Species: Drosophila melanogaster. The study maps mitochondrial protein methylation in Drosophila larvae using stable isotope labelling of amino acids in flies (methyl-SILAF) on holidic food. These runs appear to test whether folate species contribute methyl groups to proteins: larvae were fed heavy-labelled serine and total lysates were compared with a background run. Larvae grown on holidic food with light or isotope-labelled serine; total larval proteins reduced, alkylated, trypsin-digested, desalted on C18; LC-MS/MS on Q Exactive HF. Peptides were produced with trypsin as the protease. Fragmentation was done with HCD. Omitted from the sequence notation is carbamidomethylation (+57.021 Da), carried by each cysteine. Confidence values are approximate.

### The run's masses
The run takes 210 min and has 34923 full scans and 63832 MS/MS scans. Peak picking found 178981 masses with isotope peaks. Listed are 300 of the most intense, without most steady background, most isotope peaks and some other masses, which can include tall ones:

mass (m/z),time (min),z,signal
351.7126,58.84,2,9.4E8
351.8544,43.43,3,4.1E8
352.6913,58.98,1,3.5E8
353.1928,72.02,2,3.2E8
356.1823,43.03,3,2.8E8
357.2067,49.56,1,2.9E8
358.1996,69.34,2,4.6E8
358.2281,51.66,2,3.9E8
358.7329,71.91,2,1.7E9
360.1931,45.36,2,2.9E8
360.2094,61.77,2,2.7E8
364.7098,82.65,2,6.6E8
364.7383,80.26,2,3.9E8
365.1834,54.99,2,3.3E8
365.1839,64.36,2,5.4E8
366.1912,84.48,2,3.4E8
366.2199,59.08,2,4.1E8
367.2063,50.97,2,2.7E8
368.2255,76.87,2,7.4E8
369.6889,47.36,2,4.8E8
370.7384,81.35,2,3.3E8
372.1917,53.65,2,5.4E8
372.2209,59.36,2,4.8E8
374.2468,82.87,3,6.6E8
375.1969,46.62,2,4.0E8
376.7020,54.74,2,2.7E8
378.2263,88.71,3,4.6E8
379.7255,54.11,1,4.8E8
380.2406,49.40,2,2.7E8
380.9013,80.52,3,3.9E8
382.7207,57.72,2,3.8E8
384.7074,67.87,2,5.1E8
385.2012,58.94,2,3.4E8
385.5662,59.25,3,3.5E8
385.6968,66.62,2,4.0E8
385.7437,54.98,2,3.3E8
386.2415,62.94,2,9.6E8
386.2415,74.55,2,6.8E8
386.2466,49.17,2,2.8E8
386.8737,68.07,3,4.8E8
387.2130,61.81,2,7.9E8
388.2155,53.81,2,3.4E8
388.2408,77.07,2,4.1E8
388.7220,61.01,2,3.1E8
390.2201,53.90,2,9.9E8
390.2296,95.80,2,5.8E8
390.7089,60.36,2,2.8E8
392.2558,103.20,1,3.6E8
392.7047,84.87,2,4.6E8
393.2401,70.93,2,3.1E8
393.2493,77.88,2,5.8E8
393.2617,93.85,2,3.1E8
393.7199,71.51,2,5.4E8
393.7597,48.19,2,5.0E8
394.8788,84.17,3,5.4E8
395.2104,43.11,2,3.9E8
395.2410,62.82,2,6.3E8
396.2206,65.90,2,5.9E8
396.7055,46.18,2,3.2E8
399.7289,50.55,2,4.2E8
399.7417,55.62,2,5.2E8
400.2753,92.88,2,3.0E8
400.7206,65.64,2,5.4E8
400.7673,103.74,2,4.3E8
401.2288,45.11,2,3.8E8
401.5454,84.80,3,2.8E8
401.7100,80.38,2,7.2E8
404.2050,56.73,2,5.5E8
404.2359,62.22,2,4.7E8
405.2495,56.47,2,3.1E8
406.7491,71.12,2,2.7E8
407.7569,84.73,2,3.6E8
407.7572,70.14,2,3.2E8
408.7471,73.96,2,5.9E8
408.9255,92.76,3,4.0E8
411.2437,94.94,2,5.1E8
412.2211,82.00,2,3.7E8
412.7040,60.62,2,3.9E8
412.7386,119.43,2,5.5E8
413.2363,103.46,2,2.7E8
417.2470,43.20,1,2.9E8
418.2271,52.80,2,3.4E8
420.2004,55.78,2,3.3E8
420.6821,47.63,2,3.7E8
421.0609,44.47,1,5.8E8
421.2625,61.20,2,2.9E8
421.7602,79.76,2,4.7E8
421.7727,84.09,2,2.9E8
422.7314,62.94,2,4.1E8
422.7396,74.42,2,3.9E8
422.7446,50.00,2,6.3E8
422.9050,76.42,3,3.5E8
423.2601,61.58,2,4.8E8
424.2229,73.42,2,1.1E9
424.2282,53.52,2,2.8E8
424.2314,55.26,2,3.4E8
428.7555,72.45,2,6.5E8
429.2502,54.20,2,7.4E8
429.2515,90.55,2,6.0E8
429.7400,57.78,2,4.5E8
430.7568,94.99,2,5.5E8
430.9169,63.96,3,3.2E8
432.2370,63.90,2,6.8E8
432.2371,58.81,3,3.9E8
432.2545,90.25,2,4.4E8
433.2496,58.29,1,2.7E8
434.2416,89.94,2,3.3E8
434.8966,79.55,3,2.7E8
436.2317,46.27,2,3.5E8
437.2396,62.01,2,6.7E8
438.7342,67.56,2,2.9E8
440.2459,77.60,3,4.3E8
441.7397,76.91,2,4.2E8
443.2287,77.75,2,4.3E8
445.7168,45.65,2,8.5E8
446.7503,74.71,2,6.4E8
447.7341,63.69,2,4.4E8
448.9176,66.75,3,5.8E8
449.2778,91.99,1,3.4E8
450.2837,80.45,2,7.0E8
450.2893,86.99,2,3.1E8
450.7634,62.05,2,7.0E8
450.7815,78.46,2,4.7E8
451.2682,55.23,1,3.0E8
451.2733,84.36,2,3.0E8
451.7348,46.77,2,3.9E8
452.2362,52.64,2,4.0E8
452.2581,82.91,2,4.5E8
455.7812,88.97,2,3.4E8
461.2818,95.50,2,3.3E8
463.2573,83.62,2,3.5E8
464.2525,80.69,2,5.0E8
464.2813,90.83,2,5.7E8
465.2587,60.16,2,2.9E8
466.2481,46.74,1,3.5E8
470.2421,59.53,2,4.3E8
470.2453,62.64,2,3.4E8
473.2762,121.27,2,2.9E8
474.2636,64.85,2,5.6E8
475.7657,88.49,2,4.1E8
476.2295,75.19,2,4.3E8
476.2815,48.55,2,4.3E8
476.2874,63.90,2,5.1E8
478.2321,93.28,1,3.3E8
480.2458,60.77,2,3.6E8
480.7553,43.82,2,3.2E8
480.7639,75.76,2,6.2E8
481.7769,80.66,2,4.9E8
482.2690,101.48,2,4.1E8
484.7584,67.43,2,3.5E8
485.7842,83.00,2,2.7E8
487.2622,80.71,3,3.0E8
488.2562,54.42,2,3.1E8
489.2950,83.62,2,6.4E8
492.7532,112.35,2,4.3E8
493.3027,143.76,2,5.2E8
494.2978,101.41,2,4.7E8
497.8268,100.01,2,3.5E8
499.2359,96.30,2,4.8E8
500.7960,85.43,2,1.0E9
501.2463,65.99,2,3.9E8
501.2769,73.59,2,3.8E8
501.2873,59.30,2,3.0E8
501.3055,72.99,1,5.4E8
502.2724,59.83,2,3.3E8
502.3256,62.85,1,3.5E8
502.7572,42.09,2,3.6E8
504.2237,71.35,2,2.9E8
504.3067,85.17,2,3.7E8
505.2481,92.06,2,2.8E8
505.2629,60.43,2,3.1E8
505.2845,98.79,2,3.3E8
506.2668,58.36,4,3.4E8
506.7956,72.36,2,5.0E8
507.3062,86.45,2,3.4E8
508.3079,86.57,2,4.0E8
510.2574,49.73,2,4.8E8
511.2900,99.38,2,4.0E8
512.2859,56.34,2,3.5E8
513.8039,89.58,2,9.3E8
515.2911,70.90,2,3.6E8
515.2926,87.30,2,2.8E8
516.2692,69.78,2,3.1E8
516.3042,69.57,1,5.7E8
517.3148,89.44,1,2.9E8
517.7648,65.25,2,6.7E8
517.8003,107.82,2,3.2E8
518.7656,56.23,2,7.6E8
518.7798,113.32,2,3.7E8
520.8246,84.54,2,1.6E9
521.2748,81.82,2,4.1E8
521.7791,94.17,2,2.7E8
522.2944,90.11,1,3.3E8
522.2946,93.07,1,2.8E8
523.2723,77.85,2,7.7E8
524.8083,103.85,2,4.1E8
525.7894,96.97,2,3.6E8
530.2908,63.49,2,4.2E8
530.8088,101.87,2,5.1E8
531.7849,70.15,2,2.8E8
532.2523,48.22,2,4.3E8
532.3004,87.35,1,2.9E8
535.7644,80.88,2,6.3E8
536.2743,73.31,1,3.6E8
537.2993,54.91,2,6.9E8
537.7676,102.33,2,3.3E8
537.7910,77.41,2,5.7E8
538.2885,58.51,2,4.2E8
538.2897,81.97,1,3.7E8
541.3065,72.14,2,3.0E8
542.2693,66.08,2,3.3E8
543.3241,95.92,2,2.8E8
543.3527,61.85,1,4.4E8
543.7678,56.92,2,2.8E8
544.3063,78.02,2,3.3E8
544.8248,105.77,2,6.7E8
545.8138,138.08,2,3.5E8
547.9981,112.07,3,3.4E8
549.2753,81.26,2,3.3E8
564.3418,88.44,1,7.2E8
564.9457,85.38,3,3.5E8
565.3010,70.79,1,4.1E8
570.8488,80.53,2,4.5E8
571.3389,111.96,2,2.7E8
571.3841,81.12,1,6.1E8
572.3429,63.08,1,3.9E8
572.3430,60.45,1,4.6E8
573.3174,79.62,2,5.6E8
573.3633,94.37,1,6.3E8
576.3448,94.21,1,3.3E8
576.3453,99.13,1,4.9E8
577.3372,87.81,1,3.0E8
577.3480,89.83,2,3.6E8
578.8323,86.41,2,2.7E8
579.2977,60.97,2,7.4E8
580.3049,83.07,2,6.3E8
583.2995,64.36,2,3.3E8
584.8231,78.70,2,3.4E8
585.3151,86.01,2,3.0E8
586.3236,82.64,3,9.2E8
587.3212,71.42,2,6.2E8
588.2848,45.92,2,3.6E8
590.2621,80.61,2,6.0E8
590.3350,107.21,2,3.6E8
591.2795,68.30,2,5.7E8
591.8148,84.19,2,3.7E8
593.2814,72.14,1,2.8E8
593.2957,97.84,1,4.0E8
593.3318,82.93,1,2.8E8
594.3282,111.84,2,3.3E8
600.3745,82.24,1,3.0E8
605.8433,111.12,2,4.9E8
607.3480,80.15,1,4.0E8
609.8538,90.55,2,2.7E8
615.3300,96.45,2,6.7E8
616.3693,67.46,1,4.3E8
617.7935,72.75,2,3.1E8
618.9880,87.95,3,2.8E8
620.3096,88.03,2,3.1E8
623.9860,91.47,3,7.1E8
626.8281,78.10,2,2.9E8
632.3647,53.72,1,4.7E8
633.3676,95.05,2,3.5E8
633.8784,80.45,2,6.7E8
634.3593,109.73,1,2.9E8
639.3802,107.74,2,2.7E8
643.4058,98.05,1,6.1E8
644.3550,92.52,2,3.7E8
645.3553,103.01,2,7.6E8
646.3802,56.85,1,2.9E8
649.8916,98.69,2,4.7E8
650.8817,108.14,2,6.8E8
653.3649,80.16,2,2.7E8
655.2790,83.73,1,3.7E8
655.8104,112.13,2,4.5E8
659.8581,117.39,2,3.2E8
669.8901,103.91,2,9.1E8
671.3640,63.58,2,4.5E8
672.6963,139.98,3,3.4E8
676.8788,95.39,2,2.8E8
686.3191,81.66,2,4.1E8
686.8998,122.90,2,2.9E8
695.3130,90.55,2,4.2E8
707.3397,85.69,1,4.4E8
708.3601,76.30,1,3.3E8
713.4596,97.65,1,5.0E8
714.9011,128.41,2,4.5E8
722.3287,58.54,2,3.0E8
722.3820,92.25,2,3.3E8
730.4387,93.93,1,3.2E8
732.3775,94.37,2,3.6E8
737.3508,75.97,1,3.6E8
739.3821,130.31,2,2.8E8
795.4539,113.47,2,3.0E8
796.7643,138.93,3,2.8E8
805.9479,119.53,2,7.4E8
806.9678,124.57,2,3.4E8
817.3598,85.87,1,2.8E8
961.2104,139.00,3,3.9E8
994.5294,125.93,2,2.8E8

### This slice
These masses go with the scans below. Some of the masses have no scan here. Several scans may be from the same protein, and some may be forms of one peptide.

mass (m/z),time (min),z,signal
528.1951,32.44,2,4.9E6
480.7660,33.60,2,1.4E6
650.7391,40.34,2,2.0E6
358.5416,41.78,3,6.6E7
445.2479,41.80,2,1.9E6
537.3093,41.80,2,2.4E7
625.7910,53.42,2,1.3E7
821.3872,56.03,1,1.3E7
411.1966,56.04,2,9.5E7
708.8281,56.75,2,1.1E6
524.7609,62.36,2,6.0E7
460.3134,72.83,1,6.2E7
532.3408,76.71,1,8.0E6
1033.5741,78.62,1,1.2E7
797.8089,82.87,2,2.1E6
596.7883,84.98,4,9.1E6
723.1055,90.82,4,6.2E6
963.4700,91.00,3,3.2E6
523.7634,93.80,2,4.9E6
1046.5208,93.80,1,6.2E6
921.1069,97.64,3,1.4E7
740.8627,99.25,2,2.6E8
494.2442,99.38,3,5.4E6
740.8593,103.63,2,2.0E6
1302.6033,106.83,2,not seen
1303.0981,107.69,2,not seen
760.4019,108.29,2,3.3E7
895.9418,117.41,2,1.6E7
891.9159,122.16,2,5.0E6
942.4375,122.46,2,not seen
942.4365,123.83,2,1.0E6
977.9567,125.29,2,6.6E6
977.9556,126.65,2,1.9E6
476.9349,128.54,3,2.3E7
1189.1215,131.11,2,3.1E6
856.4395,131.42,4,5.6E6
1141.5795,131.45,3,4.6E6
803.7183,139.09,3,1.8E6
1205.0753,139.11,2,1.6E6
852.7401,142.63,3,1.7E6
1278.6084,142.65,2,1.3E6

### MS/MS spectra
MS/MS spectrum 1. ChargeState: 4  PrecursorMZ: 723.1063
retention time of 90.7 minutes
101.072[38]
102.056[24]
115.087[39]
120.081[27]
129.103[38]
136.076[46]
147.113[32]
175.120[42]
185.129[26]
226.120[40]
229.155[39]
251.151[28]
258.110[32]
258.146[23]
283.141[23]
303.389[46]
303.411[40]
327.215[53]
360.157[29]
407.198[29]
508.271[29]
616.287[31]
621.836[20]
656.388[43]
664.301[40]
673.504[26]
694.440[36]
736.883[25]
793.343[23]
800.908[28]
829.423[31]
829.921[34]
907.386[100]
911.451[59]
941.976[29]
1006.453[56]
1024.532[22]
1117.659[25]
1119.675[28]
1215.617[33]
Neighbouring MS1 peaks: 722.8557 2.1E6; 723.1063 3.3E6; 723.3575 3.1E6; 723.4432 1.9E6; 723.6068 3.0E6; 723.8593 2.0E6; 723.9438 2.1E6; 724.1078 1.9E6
Best candidate: KRTVGNPFDLNTEQGPQVNEEQMEK picked at isotope +1, 0.99
Labelled peaks:
y1	147.113
y3	407.198
y5	664.301
y6	793.343
y7	907.386
y8	1006.453
y10++	616.287
b6	656.388
b9++	508.271
b11++	621.836
b13++	736.883
b14++	800.908
b15++	829.423
b17++	941.976
y1-H2O	129.103
y2-H2O	258.146
int. PQ	226.120
int. EQ	258.110
int. QGP	283.141
int. PFD	360.157
imm. Q	101.072
imm. E	102.056
imm. F	120.081
b15++ isotope	829.921

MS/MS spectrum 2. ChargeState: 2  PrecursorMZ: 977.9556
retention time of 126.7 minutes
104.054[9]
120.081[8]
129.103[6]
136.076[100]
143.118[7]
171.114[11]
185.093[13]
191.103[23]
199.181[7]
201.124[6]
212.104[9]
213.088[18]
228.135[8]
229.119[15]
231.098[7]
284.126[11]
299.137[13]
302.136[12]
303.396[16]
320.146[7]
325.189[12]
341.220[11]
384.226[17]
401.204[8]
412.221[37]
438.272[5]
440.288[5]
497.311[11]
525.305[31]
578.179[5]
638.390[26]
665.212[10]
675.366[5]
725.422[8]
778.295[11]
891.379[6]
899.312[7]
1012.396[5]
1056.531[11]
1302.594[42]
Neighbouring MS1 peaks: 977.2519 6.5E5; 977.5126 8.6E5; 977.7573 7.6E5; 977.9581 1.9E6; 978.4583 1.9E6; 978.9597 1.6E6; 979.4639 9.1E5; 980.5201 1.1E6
Best candidate: SPNIILSDTDMDYAVETA, 0.99
Labelled peaks:
y2	191.103
y3	320.146
b2	185.093
b3	299.137
b4	412.221
b5	525.305
b6	638.390
b7	725.422
b10	1056.531
b12	1302.594
y3-H2O	302.136
y4-H2O	401.204
a4	384.226
a5	497.311
int. AV-CO	143.118
int. AV	171.114
int. LS	201.124
int. PN	212.104
int. ET-H2O	213.088
int. NI	228.135
int. VE	229.119
int. ET	231.098
int. PNI	325.189
int. NII	341.220
int. PNII	438.272
imm. M	104.054
imm. Y	136.076

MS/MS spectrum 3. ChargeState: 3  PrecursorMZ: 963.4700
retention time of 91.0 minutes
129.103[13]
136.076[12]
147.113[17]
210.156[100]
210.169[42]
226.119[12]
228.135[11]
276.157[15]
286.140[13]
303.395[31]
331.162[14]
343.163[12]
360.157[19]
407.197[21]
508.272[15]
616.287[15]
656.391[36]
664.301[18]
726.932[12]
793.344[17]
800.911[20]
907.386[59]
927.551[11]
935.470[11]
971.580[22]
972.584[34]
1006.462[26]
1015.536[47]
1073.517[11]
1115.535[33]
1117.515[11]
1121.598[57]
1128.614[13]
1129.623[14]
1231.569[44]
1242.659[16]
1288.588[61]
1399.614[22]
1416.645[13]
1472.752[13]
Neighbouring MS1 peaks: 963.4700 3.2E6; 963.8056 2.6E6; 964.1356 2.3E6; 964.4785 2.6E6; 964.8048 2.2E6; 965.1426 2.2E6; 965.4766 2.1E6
Best candidate: KRTVGNPFDLNTEQGPQVNEEQMEK, 0.99
Labelled peaks:
y1	147.113
y2	276.157
y3	407.197
y5	664.301
y6	793.344
y7	907.386
y8	1006.462
y10	1231.569
y10++	616.287
y11	1288.588
y12	1416.645
b6	656.391
b9	1015.536
b9++	508.272
b10	1128.614
b11	1242.659
b13	1472.752
b14++	800.911
y1-H2O	129.103
y12-NH3	1399.614
int. PQ	226.119
int. LN	228.135
int. DLN	343.163
int. PFD	360.157
b10 isotope	1129.623

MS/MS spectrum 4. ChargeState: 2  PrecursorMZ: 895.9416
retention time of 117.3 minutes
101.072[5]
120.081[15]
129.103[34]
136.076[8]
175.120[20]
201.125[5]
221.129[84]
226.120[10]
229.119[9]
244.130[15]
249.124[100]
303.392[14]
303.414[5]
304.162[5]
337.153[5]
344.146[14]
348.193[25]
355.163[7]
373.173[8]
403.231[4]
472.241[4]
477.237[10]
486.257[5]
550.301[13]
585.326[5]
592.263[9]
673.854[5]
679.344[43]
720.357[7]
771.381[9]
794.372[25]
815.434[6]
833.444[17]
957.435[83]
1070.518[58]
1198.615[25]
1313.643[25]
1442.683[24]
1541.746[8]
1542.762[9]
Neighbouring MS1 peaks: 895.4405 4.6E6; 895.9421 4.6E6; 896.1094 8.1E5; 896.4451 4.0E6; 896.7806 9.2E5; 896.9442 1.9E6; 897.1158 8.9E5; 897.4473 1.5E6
Best candidate: TFVEDKIYDEFVER picked at isotope +1, 0.99
Labelled peaks:
y1	175.120
y2	304.162
y3	403.231
y4	550.301
y5	679.344
y6	794.372
y7	957.435
y8	1070.518
y9	1198.615
y10	1313.643
y11	1442.683
y12	1541.746
y12++	771.381
b2	249.124
b3	348.193
b4	477.237
b5	592.263
b6	720.357
b7	833.444
b7-H2O	815.434
a2	221.129
int. VE-CO	201.125
int. VE	229.119
int. DK	244.130
int. VED	344.146
int. EDK-H2O	355.163
int. EDK	373.173
int. VEDK	472.241
int. EDKI	486.257
imm. F	120.081
imm. Y	136.076
y12 isotope	1542.762

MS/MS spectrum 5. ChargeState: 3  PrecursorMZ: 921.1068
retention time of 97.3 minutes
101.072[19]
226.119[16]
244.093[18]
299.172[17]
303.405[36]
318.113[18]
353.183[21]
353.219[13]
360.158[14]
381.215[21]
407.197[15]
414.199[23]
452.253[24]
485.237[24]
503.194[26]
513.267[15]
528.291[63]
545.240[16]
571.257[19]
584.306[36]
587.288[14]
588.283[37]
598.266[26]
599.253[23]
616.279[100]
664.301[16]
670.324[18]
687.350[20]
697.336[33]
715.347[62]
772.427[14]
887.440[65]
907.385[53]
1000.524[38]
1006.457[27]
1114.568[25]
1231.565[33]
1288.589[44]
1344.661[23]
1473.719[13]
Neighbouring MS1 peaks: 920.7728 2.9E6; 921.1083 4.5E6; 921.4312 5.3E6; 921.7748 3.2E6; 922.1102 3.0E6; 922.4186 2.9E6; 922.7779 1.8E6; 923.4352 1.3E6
Best candidate: RTVGNPFDLNTEQGPQVNEEQMEK picked at isotope +1, 0.90
Labelled peaks:
y3	407.197
y5	664.301
y7	907.385
y8	1006.457
y10	1231.565
y11	1288.589
b5	528.291
b8	887.440
b9	1000.524
b10	1114.568
b12	1344.661
int. PQ	226.119
int. NE	244.093
int. PFD	360.158
int. PFDLN	587.288
imm. Q	101.072

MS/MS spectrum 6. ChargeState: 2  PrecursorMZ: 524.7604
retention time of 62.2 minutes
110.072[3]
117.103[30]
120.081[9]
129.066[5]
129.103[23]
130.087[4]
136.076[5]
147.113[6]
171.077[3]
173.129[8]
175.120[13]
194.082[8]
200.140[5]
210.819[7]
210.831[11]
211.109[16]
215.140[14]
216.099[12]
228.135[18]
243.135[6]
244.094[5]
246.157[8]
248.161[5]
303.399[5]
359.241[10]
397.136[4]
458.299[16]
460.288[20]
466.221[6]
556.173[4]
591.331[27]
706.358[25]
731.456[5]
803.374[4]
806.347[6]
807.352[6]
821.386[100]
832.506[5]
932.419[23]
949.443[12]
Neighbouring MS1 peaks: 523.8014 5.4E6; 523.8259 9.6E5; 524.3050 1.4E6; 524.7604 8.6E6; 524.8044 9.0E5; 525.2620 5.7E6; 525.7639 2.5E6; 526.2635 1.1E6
Best candidate: VQDDMTIAR, 0.99
Labelled peaks:
y1	175.120
y2	246.157
y3	359.241
y4	460.288
y5	591.331
y6	706.358
y7	821.386
y8	949.443
b2	228.135
y8-NH3	932.419
y8-H2O++	466.221
b2-NH3	211.109
a2	200.140
int. TI	215.140
int. QD-CO	216.099
int. QD	244.094

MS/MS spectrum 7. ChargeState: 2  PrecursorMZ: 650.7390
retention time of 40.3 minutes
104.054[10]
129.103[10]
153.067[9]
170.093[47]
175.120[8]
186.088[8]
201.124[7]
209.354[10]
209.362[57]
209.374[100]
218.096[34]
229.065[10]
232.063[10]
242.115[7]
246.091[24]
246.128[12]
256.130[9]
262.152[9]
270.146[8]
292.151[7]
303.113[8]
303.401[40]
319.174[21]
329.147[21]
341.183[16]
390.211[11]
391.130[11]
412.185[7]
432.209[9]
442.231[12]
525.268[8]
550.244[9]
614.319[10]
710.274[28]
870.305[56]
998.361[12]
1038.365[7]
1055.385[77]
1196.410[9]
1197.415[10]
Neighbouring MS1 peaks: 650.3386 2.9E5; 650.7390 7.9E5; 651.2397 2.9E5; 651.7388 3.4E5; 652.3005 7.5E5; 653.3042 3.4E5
Best candidate: NMGQCCCAGSR, 0.99
Labelled peaks:
y1	175.120
y2	262.152
y3	319.174
y4	390.211
y5	550.244
y6	710.274
y7	870.305
y8	998.361
y9	1055.385
b2	246.091
b3	303.113
y9-NH3	1038.365
b2-NH3	229.065
a2	218.096
int. GQ	186.088
imm. M	104.054

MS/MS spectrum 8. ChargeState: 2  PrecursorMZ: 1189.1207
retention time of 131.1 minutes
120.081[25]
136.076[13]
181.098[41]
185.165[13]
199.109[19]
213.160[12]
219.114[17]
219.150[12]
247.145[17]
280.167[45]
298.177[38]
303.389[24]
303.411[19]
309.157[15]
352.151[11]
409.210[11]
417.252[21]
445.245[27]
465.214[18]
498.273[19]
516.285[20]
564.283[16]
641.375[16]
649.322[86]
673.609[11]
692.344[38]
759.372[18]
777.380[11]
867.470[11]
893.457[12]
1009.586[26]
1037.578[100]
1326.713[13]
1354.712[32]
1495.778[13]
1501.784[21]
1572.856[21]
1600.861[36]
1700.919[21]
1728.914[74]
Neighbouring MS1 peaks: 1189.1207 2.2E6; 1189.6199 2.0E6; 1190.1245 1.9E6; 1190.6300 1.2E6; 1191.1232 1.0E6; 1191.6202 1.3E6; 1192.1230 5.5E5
Best candidate: LVAGGSRPEGLPGYFVQPTVFAD, 0.90
Labelled peaks:
y3	352.151
y6	649.322
y7	777.380
b2	213.160
b7	641.375
b9	867.470
b11	1037.578
b14	1354.712
b15	1501.784
b16	1600.861
b17	1728.914
y7-H2O	759.372
a2	185.165
a11	1009.586
a14	1326.713
a16	1572.856
a17	1700.919
int. PT-H2O	181.098
int. PT	199.109
int. FA	219.114
int. FV-CO	219.150
int. FV	247.145
int. PTV-H2O	280.167
int. PTV	298.177
int. PTVF	445.245
int. PGYF	465.214
int. PTVFA	516.285
int. PGYFV	564.283
int. PGYFVQ	692.344
imm. F	120.081
imm. Y	136.076

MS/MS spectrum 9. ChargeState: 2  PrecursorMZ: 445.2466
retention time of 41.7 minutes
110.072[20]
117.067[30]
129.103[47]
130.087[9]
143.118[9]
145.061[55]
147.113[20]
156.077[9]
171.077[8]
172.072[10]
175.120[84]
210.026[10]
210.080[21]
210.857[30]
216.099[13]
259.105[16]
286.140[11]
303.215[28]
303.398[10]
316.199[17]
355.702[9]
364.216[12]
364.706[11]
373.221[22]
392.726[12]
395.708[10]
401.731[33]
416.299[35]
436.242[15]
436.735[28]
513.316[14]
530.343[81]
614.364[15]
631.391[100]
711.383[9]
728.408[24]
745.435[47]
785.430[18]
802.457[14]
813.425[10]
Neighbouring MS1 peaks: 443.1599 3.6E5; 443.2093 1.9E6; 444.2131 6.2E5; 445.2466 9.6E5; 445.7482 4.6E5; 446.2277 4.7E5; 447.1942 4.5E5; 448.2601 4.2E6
Best candidate: SGNTNLKR, 0.99
Labelled peaks:
y1	175.120
y2	303.215
y3	416.299
y4	530.343
y5	631.391
y5++	316.199
y6	745.435
y6++	373.221
y7	802.457
y7++	401.731
b2	145.061
b3	259.105
y4-NH3	513.316
y5-NH3	614.364
y6-NH3	728.408
y6-H2O++	364.216
y6-NH3++	364.706
y7-NH3	785.430
y7-H2O++	392.726
a2	117.067
p-H2O++	436.242
p-NH3++	436.735
int. GN	172.072
int. NT	216.099

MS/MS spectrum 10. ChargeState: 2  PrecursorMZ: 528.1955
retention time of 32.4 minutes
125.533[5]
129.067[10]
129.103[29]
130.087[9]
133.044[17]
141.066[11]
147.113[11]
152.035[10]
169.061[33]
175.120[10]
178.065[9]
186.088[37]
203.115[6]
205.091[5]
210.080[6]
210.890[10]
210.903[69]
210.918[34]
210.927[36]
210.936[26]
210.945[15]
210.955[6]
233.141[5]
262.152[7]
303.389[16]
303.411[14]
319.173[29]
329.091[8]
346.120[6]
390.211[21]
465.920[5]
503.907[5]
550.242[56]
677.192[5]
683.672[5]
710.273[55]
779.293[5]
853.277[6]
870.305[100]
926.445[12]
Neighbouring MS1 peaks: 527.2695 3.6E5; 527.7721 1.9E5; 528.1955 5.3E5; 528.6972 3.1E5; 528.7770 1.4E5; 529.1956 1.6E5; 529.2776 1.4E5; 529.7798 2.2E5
Against scan 7, the neutral mass is about 245.09 Da lighter. The peaks in common include scan 7's y1, y2, y3, y4, y5, y6 and y7.
Best candidate: GQCCCAGSR, 0.99
Labelled peaks:
y1	175.120
y2	262.152
y3	319.173
y4	390.211
y5	550.242
y6	710.273
y7	870.305
b2	186.088
b3	346.120
y7-NH3	853.277
b2-NH3	169.061
b3-NH3	329.091
int. AG	129.067
imm. C(cam)	133.044

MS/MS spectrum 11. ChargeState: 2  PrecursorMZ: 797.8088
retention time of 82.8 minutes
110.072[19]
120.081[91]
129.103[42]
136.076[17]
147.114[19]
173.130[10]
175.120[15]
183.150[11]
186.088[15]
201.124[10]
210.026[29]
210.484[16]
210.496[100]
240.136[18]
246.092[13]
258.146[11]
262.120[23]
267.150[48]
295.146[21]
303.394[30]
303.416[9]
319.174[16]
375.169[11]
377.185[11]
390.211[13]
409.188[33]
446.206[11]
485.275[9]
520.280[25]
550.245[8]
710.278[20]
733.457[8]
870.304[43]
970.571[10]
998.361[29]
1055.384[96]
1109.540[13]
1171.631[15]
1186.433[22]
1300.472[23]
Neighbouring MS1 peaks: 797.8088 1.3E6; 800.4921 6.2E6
Against scan 7, this peptide measures about 294.14 Da heavier. Shared peaks include scan 7's y1, y3, y4, y5, y6, y7, y8 and y9.
Best candidate: FFNMGQCCCAGSR, 0.99
Labelled peaks:
y1	175.120
y3	319.174
y4	390.211
y5	550.245
y6	710.278
y7	870.304
y8	998.361
y9	1055.384
y10	1186.433
y11	1300.472
b2	295.146
b3	409.188
a2	267.150
int. GQ	186.088
int. NM	246.092
int. FN	262.120
imm. F	120.081

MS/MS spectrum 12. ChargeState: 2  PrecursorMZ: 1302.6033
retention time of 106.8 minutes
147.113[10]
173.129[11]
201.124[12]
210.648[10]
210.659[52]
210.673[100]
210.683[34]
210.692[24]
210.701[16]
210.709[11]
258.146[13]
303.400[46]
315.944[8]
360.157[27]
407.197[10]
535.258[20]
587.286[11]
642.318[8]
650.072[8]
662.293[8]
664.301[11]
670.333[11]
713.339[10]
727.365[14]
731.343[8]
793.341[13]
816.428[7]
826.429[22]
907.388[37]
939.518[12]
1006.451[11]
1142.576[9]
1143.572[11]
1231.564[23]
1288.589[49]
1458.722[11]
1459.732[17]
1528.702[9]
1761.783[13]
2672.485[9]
Against scan 3, the neutral mass is about 284.20 Da lighter. Shared peaks include scan 3's y1, y3, y5, y6, y7, y8, y10 and y11. Shifted by that mass: that scan's b9 to 731.343 (b7 here).
Best candidate: TVGNPFDLNTEQGPQVNEEQMEK, 0.99
Labelled peaks:
y1	147.113
y3	407.197
y4	535.258
y5	664.301
y6	793.341
y7	907.388
y8	1006.451
y10	1231.564
y11	1288.589
b2	201.124
b3	258.146
b7	731.343
a2	173.129
int. PFD	360.157
int. PFDLN	587.286

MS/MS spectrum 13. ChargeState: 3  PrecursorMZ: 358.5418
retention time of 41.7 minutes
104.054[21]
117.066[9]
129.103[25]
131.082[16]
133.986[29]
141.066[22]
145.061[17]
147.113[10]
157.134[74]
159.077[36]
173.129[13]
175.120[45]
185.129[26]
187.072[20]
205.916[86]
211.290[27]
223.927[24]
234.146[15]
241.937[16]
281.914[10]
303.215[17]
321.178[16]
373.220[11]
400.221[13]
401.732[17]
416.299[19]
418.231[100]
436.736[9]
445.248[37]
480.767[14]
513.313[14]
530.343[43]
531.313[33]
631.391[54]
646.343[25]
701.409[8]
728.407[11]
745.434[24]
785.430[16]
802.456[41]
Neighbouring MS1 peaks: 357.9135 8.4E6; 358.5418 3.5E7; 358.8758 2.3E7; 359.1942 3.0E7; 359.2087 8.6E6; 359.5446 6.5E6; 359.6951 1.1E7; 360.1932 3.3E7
Against scan 9, the neutral mass is about 184.12 Da heavier. The two peak together, so the shorter may have broken off the longer in the ion source. Shared peaks include that scan's y2, y3, y4, y5, y6, y6++, y7 and y7++.
Best candidate: LASGNTNLKR, 0.99
Labelled peaks:
y1	175.120
y2	303.215
y3	416.299
y4	530.343
y5	631.391
y6	745.434
y6++	373.220
y7	802.456
y7++	401.732
y8++	445.248
y9++	480.767
b2	185.129
y4-NH3	513.313
y6-NH3	728.407
y7-NH3	785.430
y8-NH3++	436.736
a2	157.134
int. SG-CO	117.066
int. AS-CO	131.082
int. AS-H2O	141.066
int. SG	145.061
int. AS	159.077

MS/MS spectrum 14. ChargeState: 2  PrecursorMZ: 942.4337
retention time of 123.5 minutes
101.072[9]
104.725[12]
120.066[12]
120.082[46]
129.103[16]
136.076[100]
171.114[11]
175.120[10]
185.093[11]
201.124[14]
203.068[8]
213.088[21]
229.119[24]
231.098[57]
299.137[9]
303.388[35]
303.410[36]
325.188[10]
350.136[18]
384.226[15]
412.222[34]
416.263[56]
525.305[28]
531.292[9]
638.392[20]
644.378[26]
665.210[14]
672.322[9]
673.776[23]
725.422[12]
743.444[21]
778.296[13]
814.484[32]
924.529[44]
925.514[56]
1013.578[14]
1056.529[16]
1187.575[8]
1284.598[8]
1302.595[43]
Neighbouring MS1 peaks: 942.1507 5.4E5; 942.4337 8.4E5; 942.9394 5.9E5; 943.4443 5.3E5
Against scan 2, the neutral mass is about 71.04 Da lighter. The peaks in common include that scan's b2, b3, b4, b5, b6, b7, b10 and b12.
Best candidate: SPNIILSDTDMDYAVET, 0.99
Labelled peaks:
y1	120.066
b2	185.093
b3	299.137
b4	412.222
b5	525.305
b6	638.392
b7	725.422
b10	1056.529
b11	1187.575
b12	1302.595
y2-H2O	231.098
b12-H2O	1284.598
a4	384.226
int. PNI	325.188
int. DYA	350.136
imm. Y	136.076

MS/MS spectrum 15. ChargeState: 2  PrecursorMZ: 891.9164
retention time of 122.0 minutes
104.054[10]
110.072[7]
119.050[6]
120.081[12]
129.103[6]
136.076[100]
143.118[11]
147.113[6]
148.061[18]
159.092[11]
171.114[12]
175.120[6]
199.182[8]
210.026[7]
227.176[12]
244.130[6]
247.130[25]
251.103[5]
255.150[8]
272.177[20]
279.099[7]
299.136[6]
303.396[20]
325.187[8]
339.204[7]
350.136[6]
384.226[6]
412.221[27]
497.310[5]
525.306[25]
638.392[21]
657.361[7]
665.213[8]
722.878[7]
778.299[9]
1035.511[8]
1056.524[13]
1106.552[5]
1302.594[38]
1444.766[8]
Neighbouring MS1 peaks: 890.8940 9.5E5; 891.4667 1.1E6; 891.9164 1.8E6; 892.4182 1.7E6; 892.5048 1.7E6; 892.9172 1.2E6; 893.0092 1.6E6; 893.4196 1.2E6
Against scan 14, this peptide measures about 101.03 Da lighter. The peaks in common include that scan's b3, b4, b5, b6, b10 and b12.
Best candidate: SPNIILSDTDMDYAVE, 0.99
Labelled peaks:
y1	148.061
y2	247.130
b3	299.136
b4	412.221
b5	525.306
b6	638.392
b10	1056.524
b12	1302.594
a4	384.226
a5	497.310
int. AV-CO	143.118
int. AV	171.114
int. II-CO	199.182
int. II	227.176
int. DY-CO	251.103
int. DY	279.099
int. PNI	325.187
int. DYA	350.136
imm. M	104.054
imm. Y	136.076

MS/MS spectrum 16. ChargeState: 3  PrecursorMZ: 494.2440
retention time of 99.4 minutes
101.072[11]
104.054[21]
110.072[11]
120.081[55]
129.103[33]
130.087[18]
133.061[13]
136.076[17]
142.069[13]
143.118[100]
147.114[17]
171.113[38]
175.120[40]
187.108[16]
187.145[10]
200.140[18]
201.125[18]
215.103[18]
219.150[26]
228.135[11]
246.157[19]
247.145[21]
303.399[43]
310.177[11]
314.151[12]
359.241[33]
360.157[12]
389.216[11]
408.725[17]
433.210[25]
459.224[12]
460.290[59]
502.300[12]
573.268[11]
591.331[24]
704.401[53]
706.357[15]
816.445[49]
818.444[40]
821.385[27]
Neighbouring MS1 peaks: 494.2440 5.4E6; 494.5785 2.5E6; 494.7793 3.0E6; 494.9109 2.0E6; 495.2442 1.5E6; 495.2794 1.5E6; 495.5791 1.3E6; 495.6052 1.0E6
Against scan 6, this peptide measures about 432.20 Da heavier. Shared peaks include that scan's y1, y2, y3, y4, y5, y6 and y7.
Best candidate: VFADVQDDMTIAR, 0.99
Labelled peaks:
y1	175.120
y2	246.157
y3	359.241
y4	460.290
y5	591.331
y6	706.357
y7	821.385
b2	247.145
b4	433.210
y10-H2O++	573.268
a2	219.150
imm. Q	101.072
imm. M	104.054
imm. F	120.081

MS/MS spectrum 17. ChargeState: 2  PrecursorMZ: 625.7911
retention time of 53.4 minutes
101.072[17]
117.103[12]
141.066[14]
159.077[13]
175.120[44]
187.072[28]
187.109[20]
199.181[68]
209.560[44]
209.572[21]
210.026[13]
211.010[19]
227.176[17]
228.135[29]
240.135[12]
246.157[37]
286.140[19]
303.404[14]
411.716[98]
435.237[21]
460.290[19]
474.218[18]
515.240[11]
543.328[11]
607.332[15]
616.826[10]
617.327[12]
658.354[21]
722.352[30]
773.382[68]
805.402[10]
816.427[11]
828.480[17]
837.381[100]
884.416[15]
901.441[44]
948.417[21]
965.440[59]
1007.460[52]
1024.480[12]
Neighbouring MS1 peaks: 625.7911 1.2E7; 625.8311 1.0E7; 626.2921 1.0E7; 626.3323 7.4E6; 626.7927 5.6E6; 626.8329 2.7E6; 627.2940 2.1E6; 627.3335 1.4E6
Relative to scan 6, this peptide measures about 202.06 Da heavier. Recurring here: scan 6's y1, y2 and y4.
Best candidate: ADVQDDM(ox)TIAR, 0.99
Labelled peaks:
y1	175.120
y2	246.157
y4	460.290
y5	607.332
y6	722.352
y7	837.381
y8	965.440
b2	187.072
b3	286.140
y5-CH4SO	543.328
y6-CH4SO	658.354
y7-CH4SO	773.382
y8-CH4SO	901.441
y8-NH3	948.417
y8-H2O++	474.218
a2	159.077
imm. Q	101.072

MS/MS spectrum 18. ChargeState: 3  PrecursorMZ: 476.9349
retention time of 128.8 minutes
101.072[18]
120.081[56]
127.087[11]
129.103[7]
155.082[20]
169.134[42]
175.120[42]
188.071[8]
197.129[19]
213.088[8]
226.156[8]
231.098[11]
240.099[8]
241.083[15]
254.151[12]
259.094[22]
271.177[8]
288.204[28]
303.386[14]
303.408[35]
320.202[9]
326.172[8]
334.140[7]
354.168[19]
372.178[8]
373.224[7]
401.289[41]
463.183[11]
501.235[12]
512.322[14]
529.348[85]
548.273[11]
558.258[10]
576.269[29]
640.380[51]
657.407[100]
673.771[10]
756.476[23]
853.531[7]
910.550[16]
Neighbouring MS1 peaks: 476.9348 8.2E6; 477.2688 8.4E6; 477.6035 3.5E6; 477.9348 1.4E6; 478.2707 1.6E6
Best candidate: EEIFGPVQQLIR, 0.99
Labelled peaks:
y1	175.120
y2	288.204
y3	401.289
y4	529.348
y5	657.407
y6	756.476
y7	853.531
y8	910.550
b2	259.094
b3	372.178
b5	576.269
y2-NH3	271.177
y4-NH3	512.322
y5-NH3	640.380
b2-H2O	241.083
b3-H2O	354.168
b4-H2O	501.235
b5-H2O	558.258
a2	231.098
a5	548.273
int. GP-CO	127.087
int. GP	155.082
int. PV-CO	169.134
int. PV	197.129
int. GPV	254.151
imm. Q	101.072
imm. F	120.081

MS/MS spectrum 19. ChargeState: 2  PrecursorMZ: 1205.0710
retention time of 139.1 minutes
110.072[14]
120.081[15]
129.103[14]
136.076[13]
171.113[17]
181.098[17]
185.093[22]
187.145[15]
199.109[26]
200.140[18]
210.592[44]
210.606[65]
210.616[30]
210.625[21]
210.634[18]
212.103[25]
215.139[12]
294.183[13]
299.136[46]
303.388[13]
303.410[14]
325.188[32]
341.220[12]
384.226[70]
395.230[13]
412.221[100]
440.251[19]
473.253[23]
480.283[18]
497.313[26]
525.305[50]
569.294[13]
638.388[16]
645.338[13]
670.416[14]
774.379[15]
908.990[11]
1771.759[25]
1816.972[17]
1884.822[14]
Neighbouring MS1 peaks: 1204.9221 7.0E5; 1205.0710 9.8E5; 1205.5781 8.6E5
Relative to scan 2, the neutral mass is about 454.23 Da heavier. The peaks in common include that scan's b2, b3, b4, b5 and b6. Moved by the same mass: that scan's y2 to 645.338 (y6 here), y3 to 774.379 (y7 here).
Best candidate: SPNIILSDTDMDYAVETAHFGL, 0.90
Labelled peaks:
y4	473.253
y6	645.338
y7	774.379
y16	1771.759
y17	1884.822
b2	185.093
b3	299.136
b4	412.221
b5	525.305
b6	638.388
y2-H2O	171.113
a4	384.226
a5	497.313
int. PNI	325.188
int. NII	341.220
imm. H	110.072
imm. F	120.081
imm. Y	136.076

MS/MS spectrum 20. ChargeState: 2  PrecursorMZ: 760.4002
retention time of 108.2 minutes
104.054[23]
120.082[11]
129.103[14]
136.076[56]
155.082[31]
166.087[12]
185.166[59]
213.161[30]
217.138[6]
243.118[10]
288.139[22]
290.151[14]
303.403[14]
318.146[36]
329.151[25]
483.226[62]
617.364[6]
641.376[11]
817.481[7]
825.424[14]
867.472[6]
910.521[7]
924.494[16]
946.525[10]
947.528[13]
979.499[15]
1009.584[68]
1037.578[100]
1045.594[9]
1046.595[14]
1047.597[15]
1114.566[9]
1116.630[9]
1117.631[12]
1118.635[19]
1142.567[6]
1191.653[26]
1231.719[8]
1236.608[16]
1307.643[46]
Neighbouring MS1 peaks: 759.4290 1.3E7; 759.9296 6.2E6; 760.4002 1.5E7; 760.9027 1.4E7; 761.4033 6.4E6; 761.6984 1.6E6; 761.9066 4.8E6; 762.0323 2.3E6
Against scan 8, this peptide measures about 857.44 Da lighter. Recurring here: that scan's b2, b7, b9 and b11.
Best candidate: LVAGGSRPEGLPGYF, 0.99
Labelled peaks:
y1	166.087
y2	329.151
y4	483.226
y12	1236.608
y13	1307.643
b2	213.161
b7	641.376
b9	867.472
b10	924.494
b11	1037.578
b13	1191.653
b12-H2O	1116.630
a2	185.166
a11	1009.584
int. PG	155.082
int. PGY	318.146
imm. F	120.082
imm. Y	136.076

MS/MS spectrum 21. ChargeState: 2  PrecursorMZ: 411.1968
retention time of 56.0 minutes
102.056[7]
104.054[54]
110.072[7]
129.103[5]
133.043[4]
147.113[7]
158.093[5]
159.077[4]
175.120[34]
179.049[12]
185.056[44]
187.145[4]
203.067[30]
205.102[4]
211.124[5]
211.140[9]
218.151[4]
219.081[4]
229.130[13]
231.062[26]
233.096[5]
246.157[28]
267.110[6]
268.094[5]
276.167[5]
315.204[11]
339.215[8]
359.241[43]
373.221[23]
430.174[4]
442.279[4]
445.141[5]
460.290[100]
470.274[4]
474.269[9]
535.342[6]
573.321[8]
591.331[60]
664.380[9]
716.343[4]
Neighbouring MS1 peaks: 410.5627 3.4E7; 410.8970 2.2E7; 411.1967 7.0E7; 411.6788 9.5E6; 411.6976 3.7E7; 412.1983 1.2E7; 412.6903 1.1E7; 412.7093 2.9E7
Compared with scan 6, the neutral mass is about 227.13 Da lighter. Recurring here: scan 6's y1, y2, y3, y4 and y5.
Best candidate: DDMTIAR, 0.99
Labelled peaks:
y1	175.120
y2	246.157
y3	359.241
y4	460.290
y5	591.331
b2	231.062
y1-NH3	158.093
y2-NH3	229.130
y4-H2O	442.279
y5-H2O	573.321
b4-H2O	445.141
a2	203.067
int. MT-CO	205.102
int. MT	233.096
imm. M	104.054

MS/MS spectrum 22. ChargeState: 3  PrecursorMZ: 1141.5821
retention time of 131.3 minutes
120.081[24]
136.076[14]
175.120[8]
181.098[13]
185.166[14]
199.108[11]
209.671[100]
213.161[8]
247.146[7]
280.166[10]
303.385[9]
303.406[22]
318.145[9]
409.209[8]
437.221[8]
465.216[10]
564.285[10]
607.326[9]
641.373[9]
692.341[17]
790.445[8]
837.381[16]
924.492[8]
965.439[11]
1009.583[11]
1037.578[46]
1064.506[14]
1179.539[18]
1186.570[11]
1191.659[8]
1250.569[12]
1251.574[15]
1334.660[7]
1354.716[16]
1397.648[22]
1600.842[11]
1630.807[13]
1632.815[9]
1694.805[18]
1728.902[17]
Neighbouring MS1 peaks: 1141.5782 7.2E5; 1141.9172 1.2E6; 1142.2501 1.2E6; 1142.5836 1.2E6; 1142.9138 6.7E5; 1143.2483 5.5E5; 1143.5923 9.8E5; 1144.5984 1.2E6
Against scan 17, the neutral mass is about 2172.16 Da heavier. Shared peaks include scan 17's y1, y5, y7 and y8.
Best candidate: LVAGGSRPEGLPGYFVQPTVFADVQDDM(ox)TIAR, 0.99
Labelled peaks:
y1	175.120
y5	607.326
y7	837.381
y8	965.439
y9	1064.506
y10	1179.539
y11	1250.569
y12	1397.648
y15	1694.805
b2	213.161
b7	641.373
b10	924.492
b11	1037.578
b13	1191.659
b14	1354.716
b16	1600.842
b17	1728.902
y11-CH4SO	1186.570
y15-CH4SO	1630.807
y24-NH3++	1334.660
a2	185.166
a11	1009.583
int. PT-H2O	181.098
int. PT	199.108
int. FV	247.146
int. PGY	318.145
int. PGYF	465.216
int. PGYFV	564.285
int. PGYFVQ	692.341
imm. F	120.081
imm. Y	136.076
y11 isotope	1251.574

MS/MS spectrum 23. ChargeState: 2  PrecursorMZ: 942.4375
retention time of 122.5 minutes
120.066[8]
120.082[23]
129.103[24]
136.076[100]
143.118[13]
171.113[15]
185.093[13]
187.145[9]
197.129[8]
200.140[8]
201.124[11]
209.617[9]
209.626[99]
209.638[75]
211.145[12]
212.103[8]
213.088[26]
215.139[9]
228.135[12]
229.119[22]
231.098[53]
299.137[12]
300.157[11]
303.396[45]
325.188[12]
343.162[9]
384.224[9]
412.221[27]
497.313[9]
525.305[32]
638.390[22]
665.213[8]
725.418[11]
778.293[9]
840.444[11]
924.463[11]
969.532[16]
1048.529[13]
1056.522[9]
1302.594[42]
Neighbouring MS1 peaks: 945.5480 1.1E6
The same precursor as scan 14. The peaks in common include scan 14's b3, b4, b5, b6, b7, b10, b12 and y1.
Best candidate: SPNIILSDTDMDYAVET, 0.99
Labelled peaks:
y1	120.066
b2	185.093
b3	299.137
b4	412.221
b5	525.305
b6	638.390
b7	725.418
b8	840.444
b10	1056.522
b12	1302.594
y2-H2O	231.098
b9-NH3	924.463
a4	384.224
a5	497.313
int. AVE	300.157
int. PNI	325.188
imm. Y	136.076

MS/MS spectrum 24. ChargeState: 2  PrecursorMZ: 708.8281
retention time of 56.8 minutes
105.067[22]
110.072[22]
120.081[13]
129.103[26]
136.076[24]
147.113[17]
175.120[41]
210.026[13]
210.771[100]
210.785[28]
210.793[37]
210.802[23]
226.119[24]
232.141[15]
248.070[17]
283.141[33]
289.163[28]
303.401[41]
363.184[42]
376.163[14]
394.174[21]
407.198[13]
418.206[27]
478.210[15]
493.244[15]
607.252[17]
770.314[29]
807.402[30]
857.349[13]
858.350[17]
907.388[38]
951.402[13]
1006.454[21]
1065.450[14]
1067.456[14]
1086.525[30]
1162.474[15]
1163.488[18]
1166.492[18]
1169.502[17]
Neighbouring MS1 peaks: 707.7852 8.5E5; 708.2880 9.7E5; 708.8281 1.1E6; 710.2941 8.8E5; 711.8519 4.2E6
Against scan 12, the neutral mass is about 1187.55 Da lighter. The peaks in common include that scan's y1, y3, y7 and y8.
Best candidate: QGPQVNEEQMEK, 0.90
Labelled peaks:
y1	147.113
y3	407.198
y7	907.388
y8	1006.454
b3	283.141
y1-H2O	129.103
b4-NH3	394.174
b5-NH3	493.244

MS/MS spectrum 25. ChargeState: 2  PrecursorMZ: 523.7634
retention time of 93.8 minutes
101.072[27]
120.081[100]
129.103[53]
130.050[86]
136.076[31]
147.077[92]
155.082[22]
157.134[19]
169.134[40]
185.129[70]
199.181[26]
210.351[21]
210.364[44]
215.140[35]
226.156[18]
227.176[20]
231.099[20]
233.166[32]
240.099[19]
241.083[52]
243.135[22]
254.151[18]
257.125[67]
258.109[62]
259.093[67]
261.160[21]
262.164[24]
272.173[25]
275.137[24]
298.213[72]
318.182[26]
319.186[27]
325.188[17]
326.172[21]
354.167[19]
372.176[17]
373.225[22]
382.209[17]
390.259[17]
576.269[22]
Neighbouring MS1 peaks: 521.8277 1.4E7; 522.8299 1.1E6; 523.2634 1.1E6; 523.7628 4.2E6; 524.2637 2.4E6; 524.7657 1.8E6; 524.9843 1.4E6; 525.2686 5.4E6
Compared with scan 18, the neutral mass is about 382.27 Da lighter. Shared peaks include that scan's b2, b3 and b5. Moved by the same mass: scan 18's y4 to 147.077 (y1 here), y5 to 275.137 (y2 here).
Best candidate: EEIFGPVQQ, 0.99
Labelled peaks:
y1	147.077
y2	275.137
b2	259.093
b3	372.176
b5	576.269
y1-NH3	130.050
y2-H2O	257.125
y2-NH3	258.109
b2-H2O	241.083
b3-H2O	354.167
a2	231.099
int. GPV	254.151
int. IFG	318.182
int. PVQ	325.188
int. GPVQ	382.209
imm. Q	101.072
imm. F	120.081

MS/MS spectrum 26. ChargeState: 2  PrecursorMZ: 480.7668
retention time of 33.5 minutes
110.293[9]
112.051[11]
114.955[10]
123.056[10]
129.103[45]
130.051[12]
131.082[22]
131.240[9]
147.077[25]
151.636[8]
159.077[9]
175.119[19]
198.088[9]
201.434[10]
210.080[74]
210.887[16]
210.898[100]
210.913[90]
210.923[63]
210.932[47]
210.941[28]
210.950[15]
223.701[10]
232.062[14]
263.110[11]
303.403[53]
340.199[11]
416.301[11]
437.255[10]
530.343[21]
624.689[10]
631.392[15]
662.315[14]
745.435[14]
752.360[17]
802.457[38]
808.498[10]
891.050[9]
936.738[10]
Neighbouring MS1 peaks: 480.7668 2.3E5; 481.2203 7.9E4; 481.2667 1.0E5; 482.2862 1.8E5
Against scan 9, the neutral mass is about 71.04 Da heavier. The peaks in common include scan 9's y1, y3, y4, y5, y6 and y7.
Best candidate: ASGNTNLKR, 0.99
Labelled peaks:
y1	175.119
y3	416.301
y4	530.343
y5	631.392
y6	745.435
y7	802.457
b2	159.077
b3-H2O	198.088
a2	131.082

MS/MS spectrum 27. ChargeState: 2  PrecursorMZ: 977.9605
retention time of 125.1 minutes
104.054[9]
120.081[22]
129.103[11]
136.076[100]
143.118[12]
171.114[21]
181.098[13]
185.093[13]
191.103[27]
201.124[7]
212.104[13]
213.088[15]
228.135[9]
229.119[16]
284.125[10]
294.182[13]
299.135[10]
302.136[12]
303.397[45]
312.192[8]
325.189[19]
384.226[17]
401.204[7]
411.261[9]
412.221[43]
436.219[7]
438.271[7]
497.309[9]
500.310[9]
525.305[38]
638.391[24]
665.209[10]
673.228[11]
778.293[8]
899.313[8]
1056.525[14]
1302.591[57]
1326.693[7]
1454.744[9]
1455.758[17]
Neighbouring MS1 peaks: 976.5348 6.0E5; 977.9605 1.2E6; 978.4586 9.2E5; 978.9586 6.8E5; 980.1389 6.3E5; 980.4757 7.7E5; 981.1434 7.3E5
Same precursor as scan 2, but 2 min earlier. Shared peaks include scan 2's b2, b3, b4, b5, b6, b10, b12 and y2.
Best candidate: SPNIILSDTDMDYAVETA, 0.90
Labelled peaks:
y2	191.103
b2	185.093
b3	299.135
b4	412.221
b5	525.305
b6	638.391
b10	1056.525
b12	1302.591
y3-H2O	302.136
y4-H2O	401.204
a4	384.226
a5	497.309
int. AV-CO	143.118
int. AV	171.114
int. LS	201.124
int. PN	212.104
int. NI	228.135
int. VE	229.119
int. PNI	325.189
int. PNII	438.271
imm. M	104.054
imm. Y	136.076

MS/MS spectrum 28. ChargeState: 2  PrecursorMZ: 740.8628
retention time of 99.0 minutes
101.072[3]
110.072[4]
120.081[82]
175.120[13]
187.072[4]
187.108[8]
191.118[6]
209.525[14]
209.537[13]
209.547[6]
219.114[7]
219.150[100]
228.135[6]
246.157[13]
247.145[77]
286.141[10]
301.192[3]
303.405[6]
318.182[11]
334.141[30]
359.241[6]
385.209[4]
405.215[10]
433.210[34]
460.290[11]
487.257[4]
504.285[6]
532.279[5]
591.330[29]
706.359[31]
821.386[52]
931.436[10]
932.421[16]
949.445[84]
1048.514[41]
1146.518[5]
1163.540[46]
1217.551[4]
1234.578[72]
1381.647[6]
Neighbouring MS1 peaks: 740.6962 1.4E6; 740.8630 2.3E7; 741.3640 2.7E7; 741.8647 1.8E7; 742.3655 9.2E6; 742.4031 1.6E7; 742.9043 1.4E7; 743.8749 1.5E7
Same neutral mass as scan 16, at another charge and at about the same time. Recurring here: that scan's b4, y1, y2, y3, y4, y5, y6 and y7.
Best candidate: VFADVQDDMTIAR, 0.99
Labelled peaks:
y1	175.120
y2	246.157
y3	359.241
y4	460.290
y5	591.330
y6	706.359
y7	821.386
y8	949.445
y9	1048.514
y10	1163.540
y11	1234.578
y12	1381.647
b2	247.145
b3	318.182
b4	433.210
b5	532.279
y8-H2O	931.436
y8-NH3	932.421
y10-NH3	1146.518
b11-H2O	1217.551
a2	219.150
a4	405.215
a5	504.285
int. AD	187.072
int. FA-CO	191.118
int. FA	219.114
int. VQ	228.135
int. ADV	286.141
int. FAD	334.141
imm. Q	101.072
imm. F	120.081

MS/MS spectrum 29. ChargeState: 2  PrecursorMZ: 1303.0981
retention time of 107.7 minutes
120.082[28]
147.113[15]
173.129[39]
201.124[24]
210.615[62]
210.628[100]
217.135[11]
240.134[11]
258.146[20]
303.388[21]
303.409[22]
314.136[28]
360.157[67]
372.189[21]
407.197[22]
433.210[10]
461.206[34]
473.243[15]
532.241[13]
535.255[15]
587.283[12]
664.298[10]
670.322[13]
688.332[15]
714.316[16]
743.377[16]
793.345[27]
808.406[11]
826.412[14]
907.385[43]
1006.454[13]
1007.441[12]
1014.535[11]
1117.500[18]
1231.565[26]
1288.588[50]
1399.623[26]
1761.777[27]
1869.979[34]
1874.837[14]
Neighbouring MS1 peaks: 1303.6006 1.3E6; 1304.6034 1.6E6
Relative to scan 12, this peptide measures about 0.99 Da heavier. Shared peaks include that scan's y3, y4, y5, y6, y7, y8, y10 and y11.
Best candidate: TVGNPFDLN(deam)TEQGPQVNEEQMEK, 0.90 or TVGNPFDLNTEQ(deam)GPQVNEEQMEK, 0.05
The site of the modification is ambiguous.
Labelled peaks (top candidate):
y1	147.113
y3	407.197
y4	535.255
y5	664.298
y6	793.345
y7	907.385
y8	1006.454
y10	1231.565
y11	1288.588
y15	1761.777
y16	1874.837
y19++	1117.500
b2	201.124
b3	258.146
b4	372.189
y12-NH3	1399.623
b3-H2O	240.134
b7-NH3	714.316
b8-H2O	826.412
a2	173.129
int. PFD	360.157
int. PFDL	473.243
imm. F	120.082

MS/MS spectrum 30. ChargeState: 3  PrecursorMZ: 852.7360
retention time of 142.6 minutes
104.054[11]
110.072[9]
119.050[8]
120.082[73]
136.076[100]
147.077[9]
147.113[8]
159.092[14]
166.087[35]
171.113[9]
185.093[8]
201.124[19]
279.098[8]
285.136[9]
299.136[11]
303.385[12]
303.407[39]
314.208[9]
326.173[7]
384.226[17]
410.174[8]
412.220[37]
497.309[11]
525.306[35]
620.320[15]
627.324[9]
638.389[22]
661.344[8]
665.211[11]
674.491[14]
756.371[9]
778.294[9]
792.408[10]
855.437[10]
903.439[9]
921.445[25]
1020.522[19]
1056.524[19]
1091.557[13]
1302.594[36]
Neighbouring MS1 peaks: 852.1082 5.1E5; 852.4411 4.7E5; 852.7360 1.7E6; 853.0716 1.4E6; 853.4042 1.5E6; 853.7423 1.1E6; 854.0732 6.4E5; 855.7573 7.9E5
Against scan 19, the neutral mass is about 147.06 Da heavier. Shared peaks include scan 19's b2, b3, b4, b5 and b6. Moved by the same mass: scan 19's y4 to 620.320 (y5 here), y6 to 792.408 (y7 here), y7 to 921.445 (y8 here).
Best candidate: SPNIILSDTDMDYAVETAHFGLF, 0.90
Labelled peaks:
y1	166.087
y5	620.320
y7	792.408
y8	921.445
y9	1020.522
y10	1091.557
b2	185.093
b3	299.136
b4	412.220
b5	525.306
b6	638.389
b10	1056.524
b12	1302.594
y8-H2O	903.439
a4	384.226
a5	497.309
int. AV	171.113
int. LS	201.124
int. DY	279.098
int. HF	285.136
int. ILS	314.208
imm. M	104.054
imm. H	110.072
imm. F	120.082
imm. Y	136.076

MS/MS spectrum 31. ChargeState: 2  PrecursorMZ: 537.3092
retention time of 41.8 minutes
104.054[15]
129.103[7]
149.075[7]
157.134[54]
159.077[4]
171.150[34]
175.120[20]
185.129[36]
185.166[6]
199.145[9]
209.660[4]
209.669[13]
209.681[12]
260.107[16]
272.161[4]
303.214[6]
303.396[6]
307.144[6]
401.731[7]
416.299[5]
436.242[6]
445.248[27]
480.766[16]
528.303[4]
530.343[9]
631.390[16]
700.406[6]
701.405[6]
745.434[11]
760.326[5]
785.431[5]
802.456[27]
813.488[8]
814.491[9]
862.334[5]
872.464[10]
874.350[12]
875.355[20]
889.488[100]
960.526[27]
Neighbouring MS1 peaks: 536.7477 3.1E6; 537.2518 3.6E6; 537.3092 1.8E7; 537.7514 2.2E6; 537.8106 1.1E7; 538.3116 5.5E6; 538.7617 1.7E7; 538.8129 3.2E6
The same neutral mass as scan 13, in a different charge state and at about the same time. Recurring here: that scan's y3, y4, y5, y6, y7, y7++, y8++ and y9++.
Best candidate: LASGNTNLKR, 0.99
Labelled peaks:
y1	175.120
y2	303.214
y3	416.299
y4	530.343
y5	631.390
y6	745.434
y7	802.456
y7++	401.731
y8	889.488
y8++	445.248
y9	960.526
y9++	480.766
b2	185.129
b3	272.161
y7-NH3	785.431
y8-NH3	872.464
y8-H2O++	436.242
a2	157.134
p-H2O++	528.303
int. AS	159.077

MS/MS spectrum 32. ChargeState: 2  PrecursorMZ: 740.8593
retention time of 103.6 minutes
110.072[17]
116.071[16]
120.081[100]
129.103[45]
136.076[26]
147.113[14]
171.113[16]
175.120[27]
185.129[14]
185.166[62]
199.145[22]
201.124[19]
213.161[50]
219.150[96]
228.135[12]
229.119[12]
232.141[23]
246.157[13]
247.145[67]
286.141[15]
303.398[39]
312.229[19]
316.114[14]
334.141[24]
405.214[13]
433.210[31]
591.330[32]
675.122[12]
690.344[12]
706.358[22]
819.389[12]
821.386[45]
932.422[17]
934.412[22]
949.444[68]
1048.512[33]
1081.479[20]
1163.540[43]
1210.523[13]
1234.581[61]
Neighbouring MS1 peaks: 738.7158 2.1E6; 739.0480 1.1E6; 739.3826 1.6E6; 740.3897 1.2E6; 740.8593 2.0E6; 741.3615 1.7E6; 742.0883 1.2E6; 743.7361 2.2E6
Same neutral mass as scan 16, in a different charge state, but 4 min later. The peaks in common include that scan's b2, b4, y1, y2, y5, y6 and y7.
Best candidate: VFADVQDDMTIAR, 0.99
Labelled peaks:
y1	175.120
y2	246.157
y5	591.330
y6	706.358
y7	821.386
y8	949.444
y9	1048.512
y10	1163.540
y11	1234.581
b2	247.145
b4	433.210
y8-NH3	932.422
a2	219.150
a4	405.214
int. IA	185.129
int. VQ	228.135
int. ADV	286.141
int. FAD	334.141
imm. F	120.081

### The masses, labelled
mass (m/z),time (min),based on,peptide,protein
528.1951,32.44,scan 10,GQCCCAGSR,aldehyde dehydrogenase (NAD(+)) (Q4QPQ0)
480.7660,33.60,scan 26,ASGNTNLKR,aldehyde dehydrogenase (NAD(+)) (Q4QPQ0)
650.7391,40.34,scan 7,NMGQCCCAGSR,aldehyde dehydrogenase (NAD(+)) (Q4QPQ0)
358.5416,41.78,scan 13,LASGNTNLKR,aldehyde dehydrogenase (NAD(+)) (Q4QPQ0)
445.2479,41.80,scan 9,SGNTNLKR,aldehyde dehydrogenase (NAD(+)) (Q4QPQ0)
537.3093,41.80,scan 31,LASGNTNLKR,aldehyde dehydrogenase (NAD(+)) (Q4QPQ0)
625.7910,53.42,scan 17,ADVQDDM(ox)TIAR,aldehyde dehydrogenase (NAD(+)) (Q4QPQ0)
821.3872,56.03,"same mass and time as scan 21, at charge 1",DDMTIAR,aldehyde dehydrogenase (NAD(+)) (Q4QPQ0)
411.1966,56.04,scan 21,DDMTIAR,aldehyde dehydrogenase (NAD(+)) (Q4QPQ0)
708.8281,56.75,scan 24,QGPQVNEEQMEK,aldehyde dehydrogenase (NAD(+)) (Q4QPQ0)
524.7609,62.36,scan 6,VQDDMTIAR,aldehyde dehydrogenase (NAD(+)) (Q4QPQ0)
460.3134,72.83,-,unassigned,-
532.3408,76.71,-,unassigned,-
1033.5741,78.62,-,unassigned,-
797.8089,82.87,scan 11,FFNMGQCCCAGSR,aldehyde dehydrogenase (NAD(+)) (Q4QPQ0)
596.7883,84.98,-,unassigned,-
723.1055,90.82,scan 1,KRTVGNPFDLNTEQGPQVNEEQMEK picked at isotope +1,aldehyde dehydrogenase (NAD(+)) (Q4QPQ0)
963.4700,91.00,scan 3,KRTVGNPFDLNTEQGPQVNEEQMEK,aldehyde dehydrogenase (NAD(+)) (Q4QPQ0)
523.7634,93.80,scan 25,EEIFGPVQQ,aldehyde dehydrogenase (NAD(+)) (Q4QPQ0)
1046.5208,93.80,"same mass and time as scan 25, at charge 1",EEIFGPVQQ,aldehyde dehydrogenase (NAD(+)) (Q4QPQ0)
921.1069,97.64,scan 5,RTVGNPFDLNTEQGPQVNEEQMEK picked at isotope +1,aldehyde dehydrogenase (NAD(+)) (Q4QPQ0)
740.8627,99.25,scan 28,VFADVQDDMTIAR,aldehyde dehydrogenase (NAD(+)) (Q4QPQ0)
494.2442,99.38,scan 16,VFADVQDDMTIAR,aldehyde dehydrogenase (NAD(+)) (Q4QPQ0)
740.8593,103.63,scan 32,VFADVQDDMTIAR,aldehyde dehydrogenase (NAD(+)) (Q4QPQ0)
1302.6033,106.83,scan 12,TVGNPFDLNTEQGPQVNEEQMEK,aldehyde dehydrogenase (NAD(+)) (Q4QPQ0)
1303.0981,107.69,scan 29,TVGNPFDLN(deam)TEQGPQVNEEQMEK (site uncertain),aldehyde dehydrogenase (NAD(+)) (Q4QPQ0)
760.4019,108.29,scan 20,LVAGGSRPEGLPGYF,aldehyde dehydrogenase (NAD(+)) (Q4QPQ0)
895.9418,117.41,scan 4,TFVEDKIYDEFVER picked at isotope +1,aldehyde dehydrogenase (NAD(+)) (Q4QPQ0)
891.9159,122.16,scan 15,SPNIILSDTDMDYAVE,aldehyde dehydrogenase (NAD(+)) (Q4QPQ0)
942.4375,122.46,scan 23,SPNIILSDTDMDYAVET,aldehyde dehydrogenase (NAD(+)) (Q4QPQ0)
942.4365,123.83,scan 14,SPNIILSDTDMDYAVET,aldehyde dehydrogenase (NAD(+)) (Q4QPQ0)
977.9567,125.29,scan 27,SPNIILSDTDMDYAVETA,aldehyde dehydrogenase (NAD(+)) (Q4QPQ0)
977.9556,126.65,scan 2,SPNIILSDTDMDYAVETA,aldehyde dehydrogenase (NAD(+)) (Q4QPQ0)
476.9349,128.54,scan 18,EEIFGPVQQLIR,aldehyde dehydrogenase (NAD(+)) (Q4QPQ0)
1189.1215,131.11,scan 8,LVAGGSRPEGLPGYFVQPTVFAD,aldehyde dehydrogenase (NAD(+)) (Q4QPQ0)
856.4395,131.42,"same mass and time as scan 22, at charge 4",LVAGGSRPEGLPGYFVQPTVFADVQDDM(ox)TIAR,aldehyde dehydrogenase (NAD(+)) (Q4QPQ0)
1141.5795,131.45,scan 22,LVAGGSRPEGLPGYFVQPTVFADVQDDM(ox)TIAR,aldehyde dehydrogenase (NAD(+)) (Q4QPQ0)
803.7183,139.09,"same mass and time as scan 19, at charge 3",SPNIILSDTDMDYAVETAHFGL,aldehyde dehydrogenase (NAD(+)) (Q4QPQ0)
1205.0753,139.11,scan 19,SPNIILSDTDMDYAVETAHFGL,aldehyde dehydrogenase (NAD(+)) (Q4QPQ0)
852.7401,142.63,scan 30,SPNIILSDTDMDYAVETAHFGLF,aldehyde dehydrogenase (NAD(+)) (Q4QPQ0)
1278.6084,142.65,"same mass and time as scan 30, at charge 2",SPNIILSDTDMDYAVETAHFGLF,aldehyde dehydrogenase (NAD(+)) (Q4QPQ0)

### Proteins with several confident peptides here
- Scans 1, 2, 3, 4, 5, 6, 7, 8, 9, 10, 11, 12, 13, 14, 15, 16, 17, 18, 19, 20, 21, 22, 23, 24, 25, 26, 27, 28, 29, 30, 31 and 32: 25 peptides of aldehyde dehydrogenase (NAD(+)) (Q4QPQ0). These scans cover residues 317-326, 335-383, 390-414 and 429-472 of its 563 residues.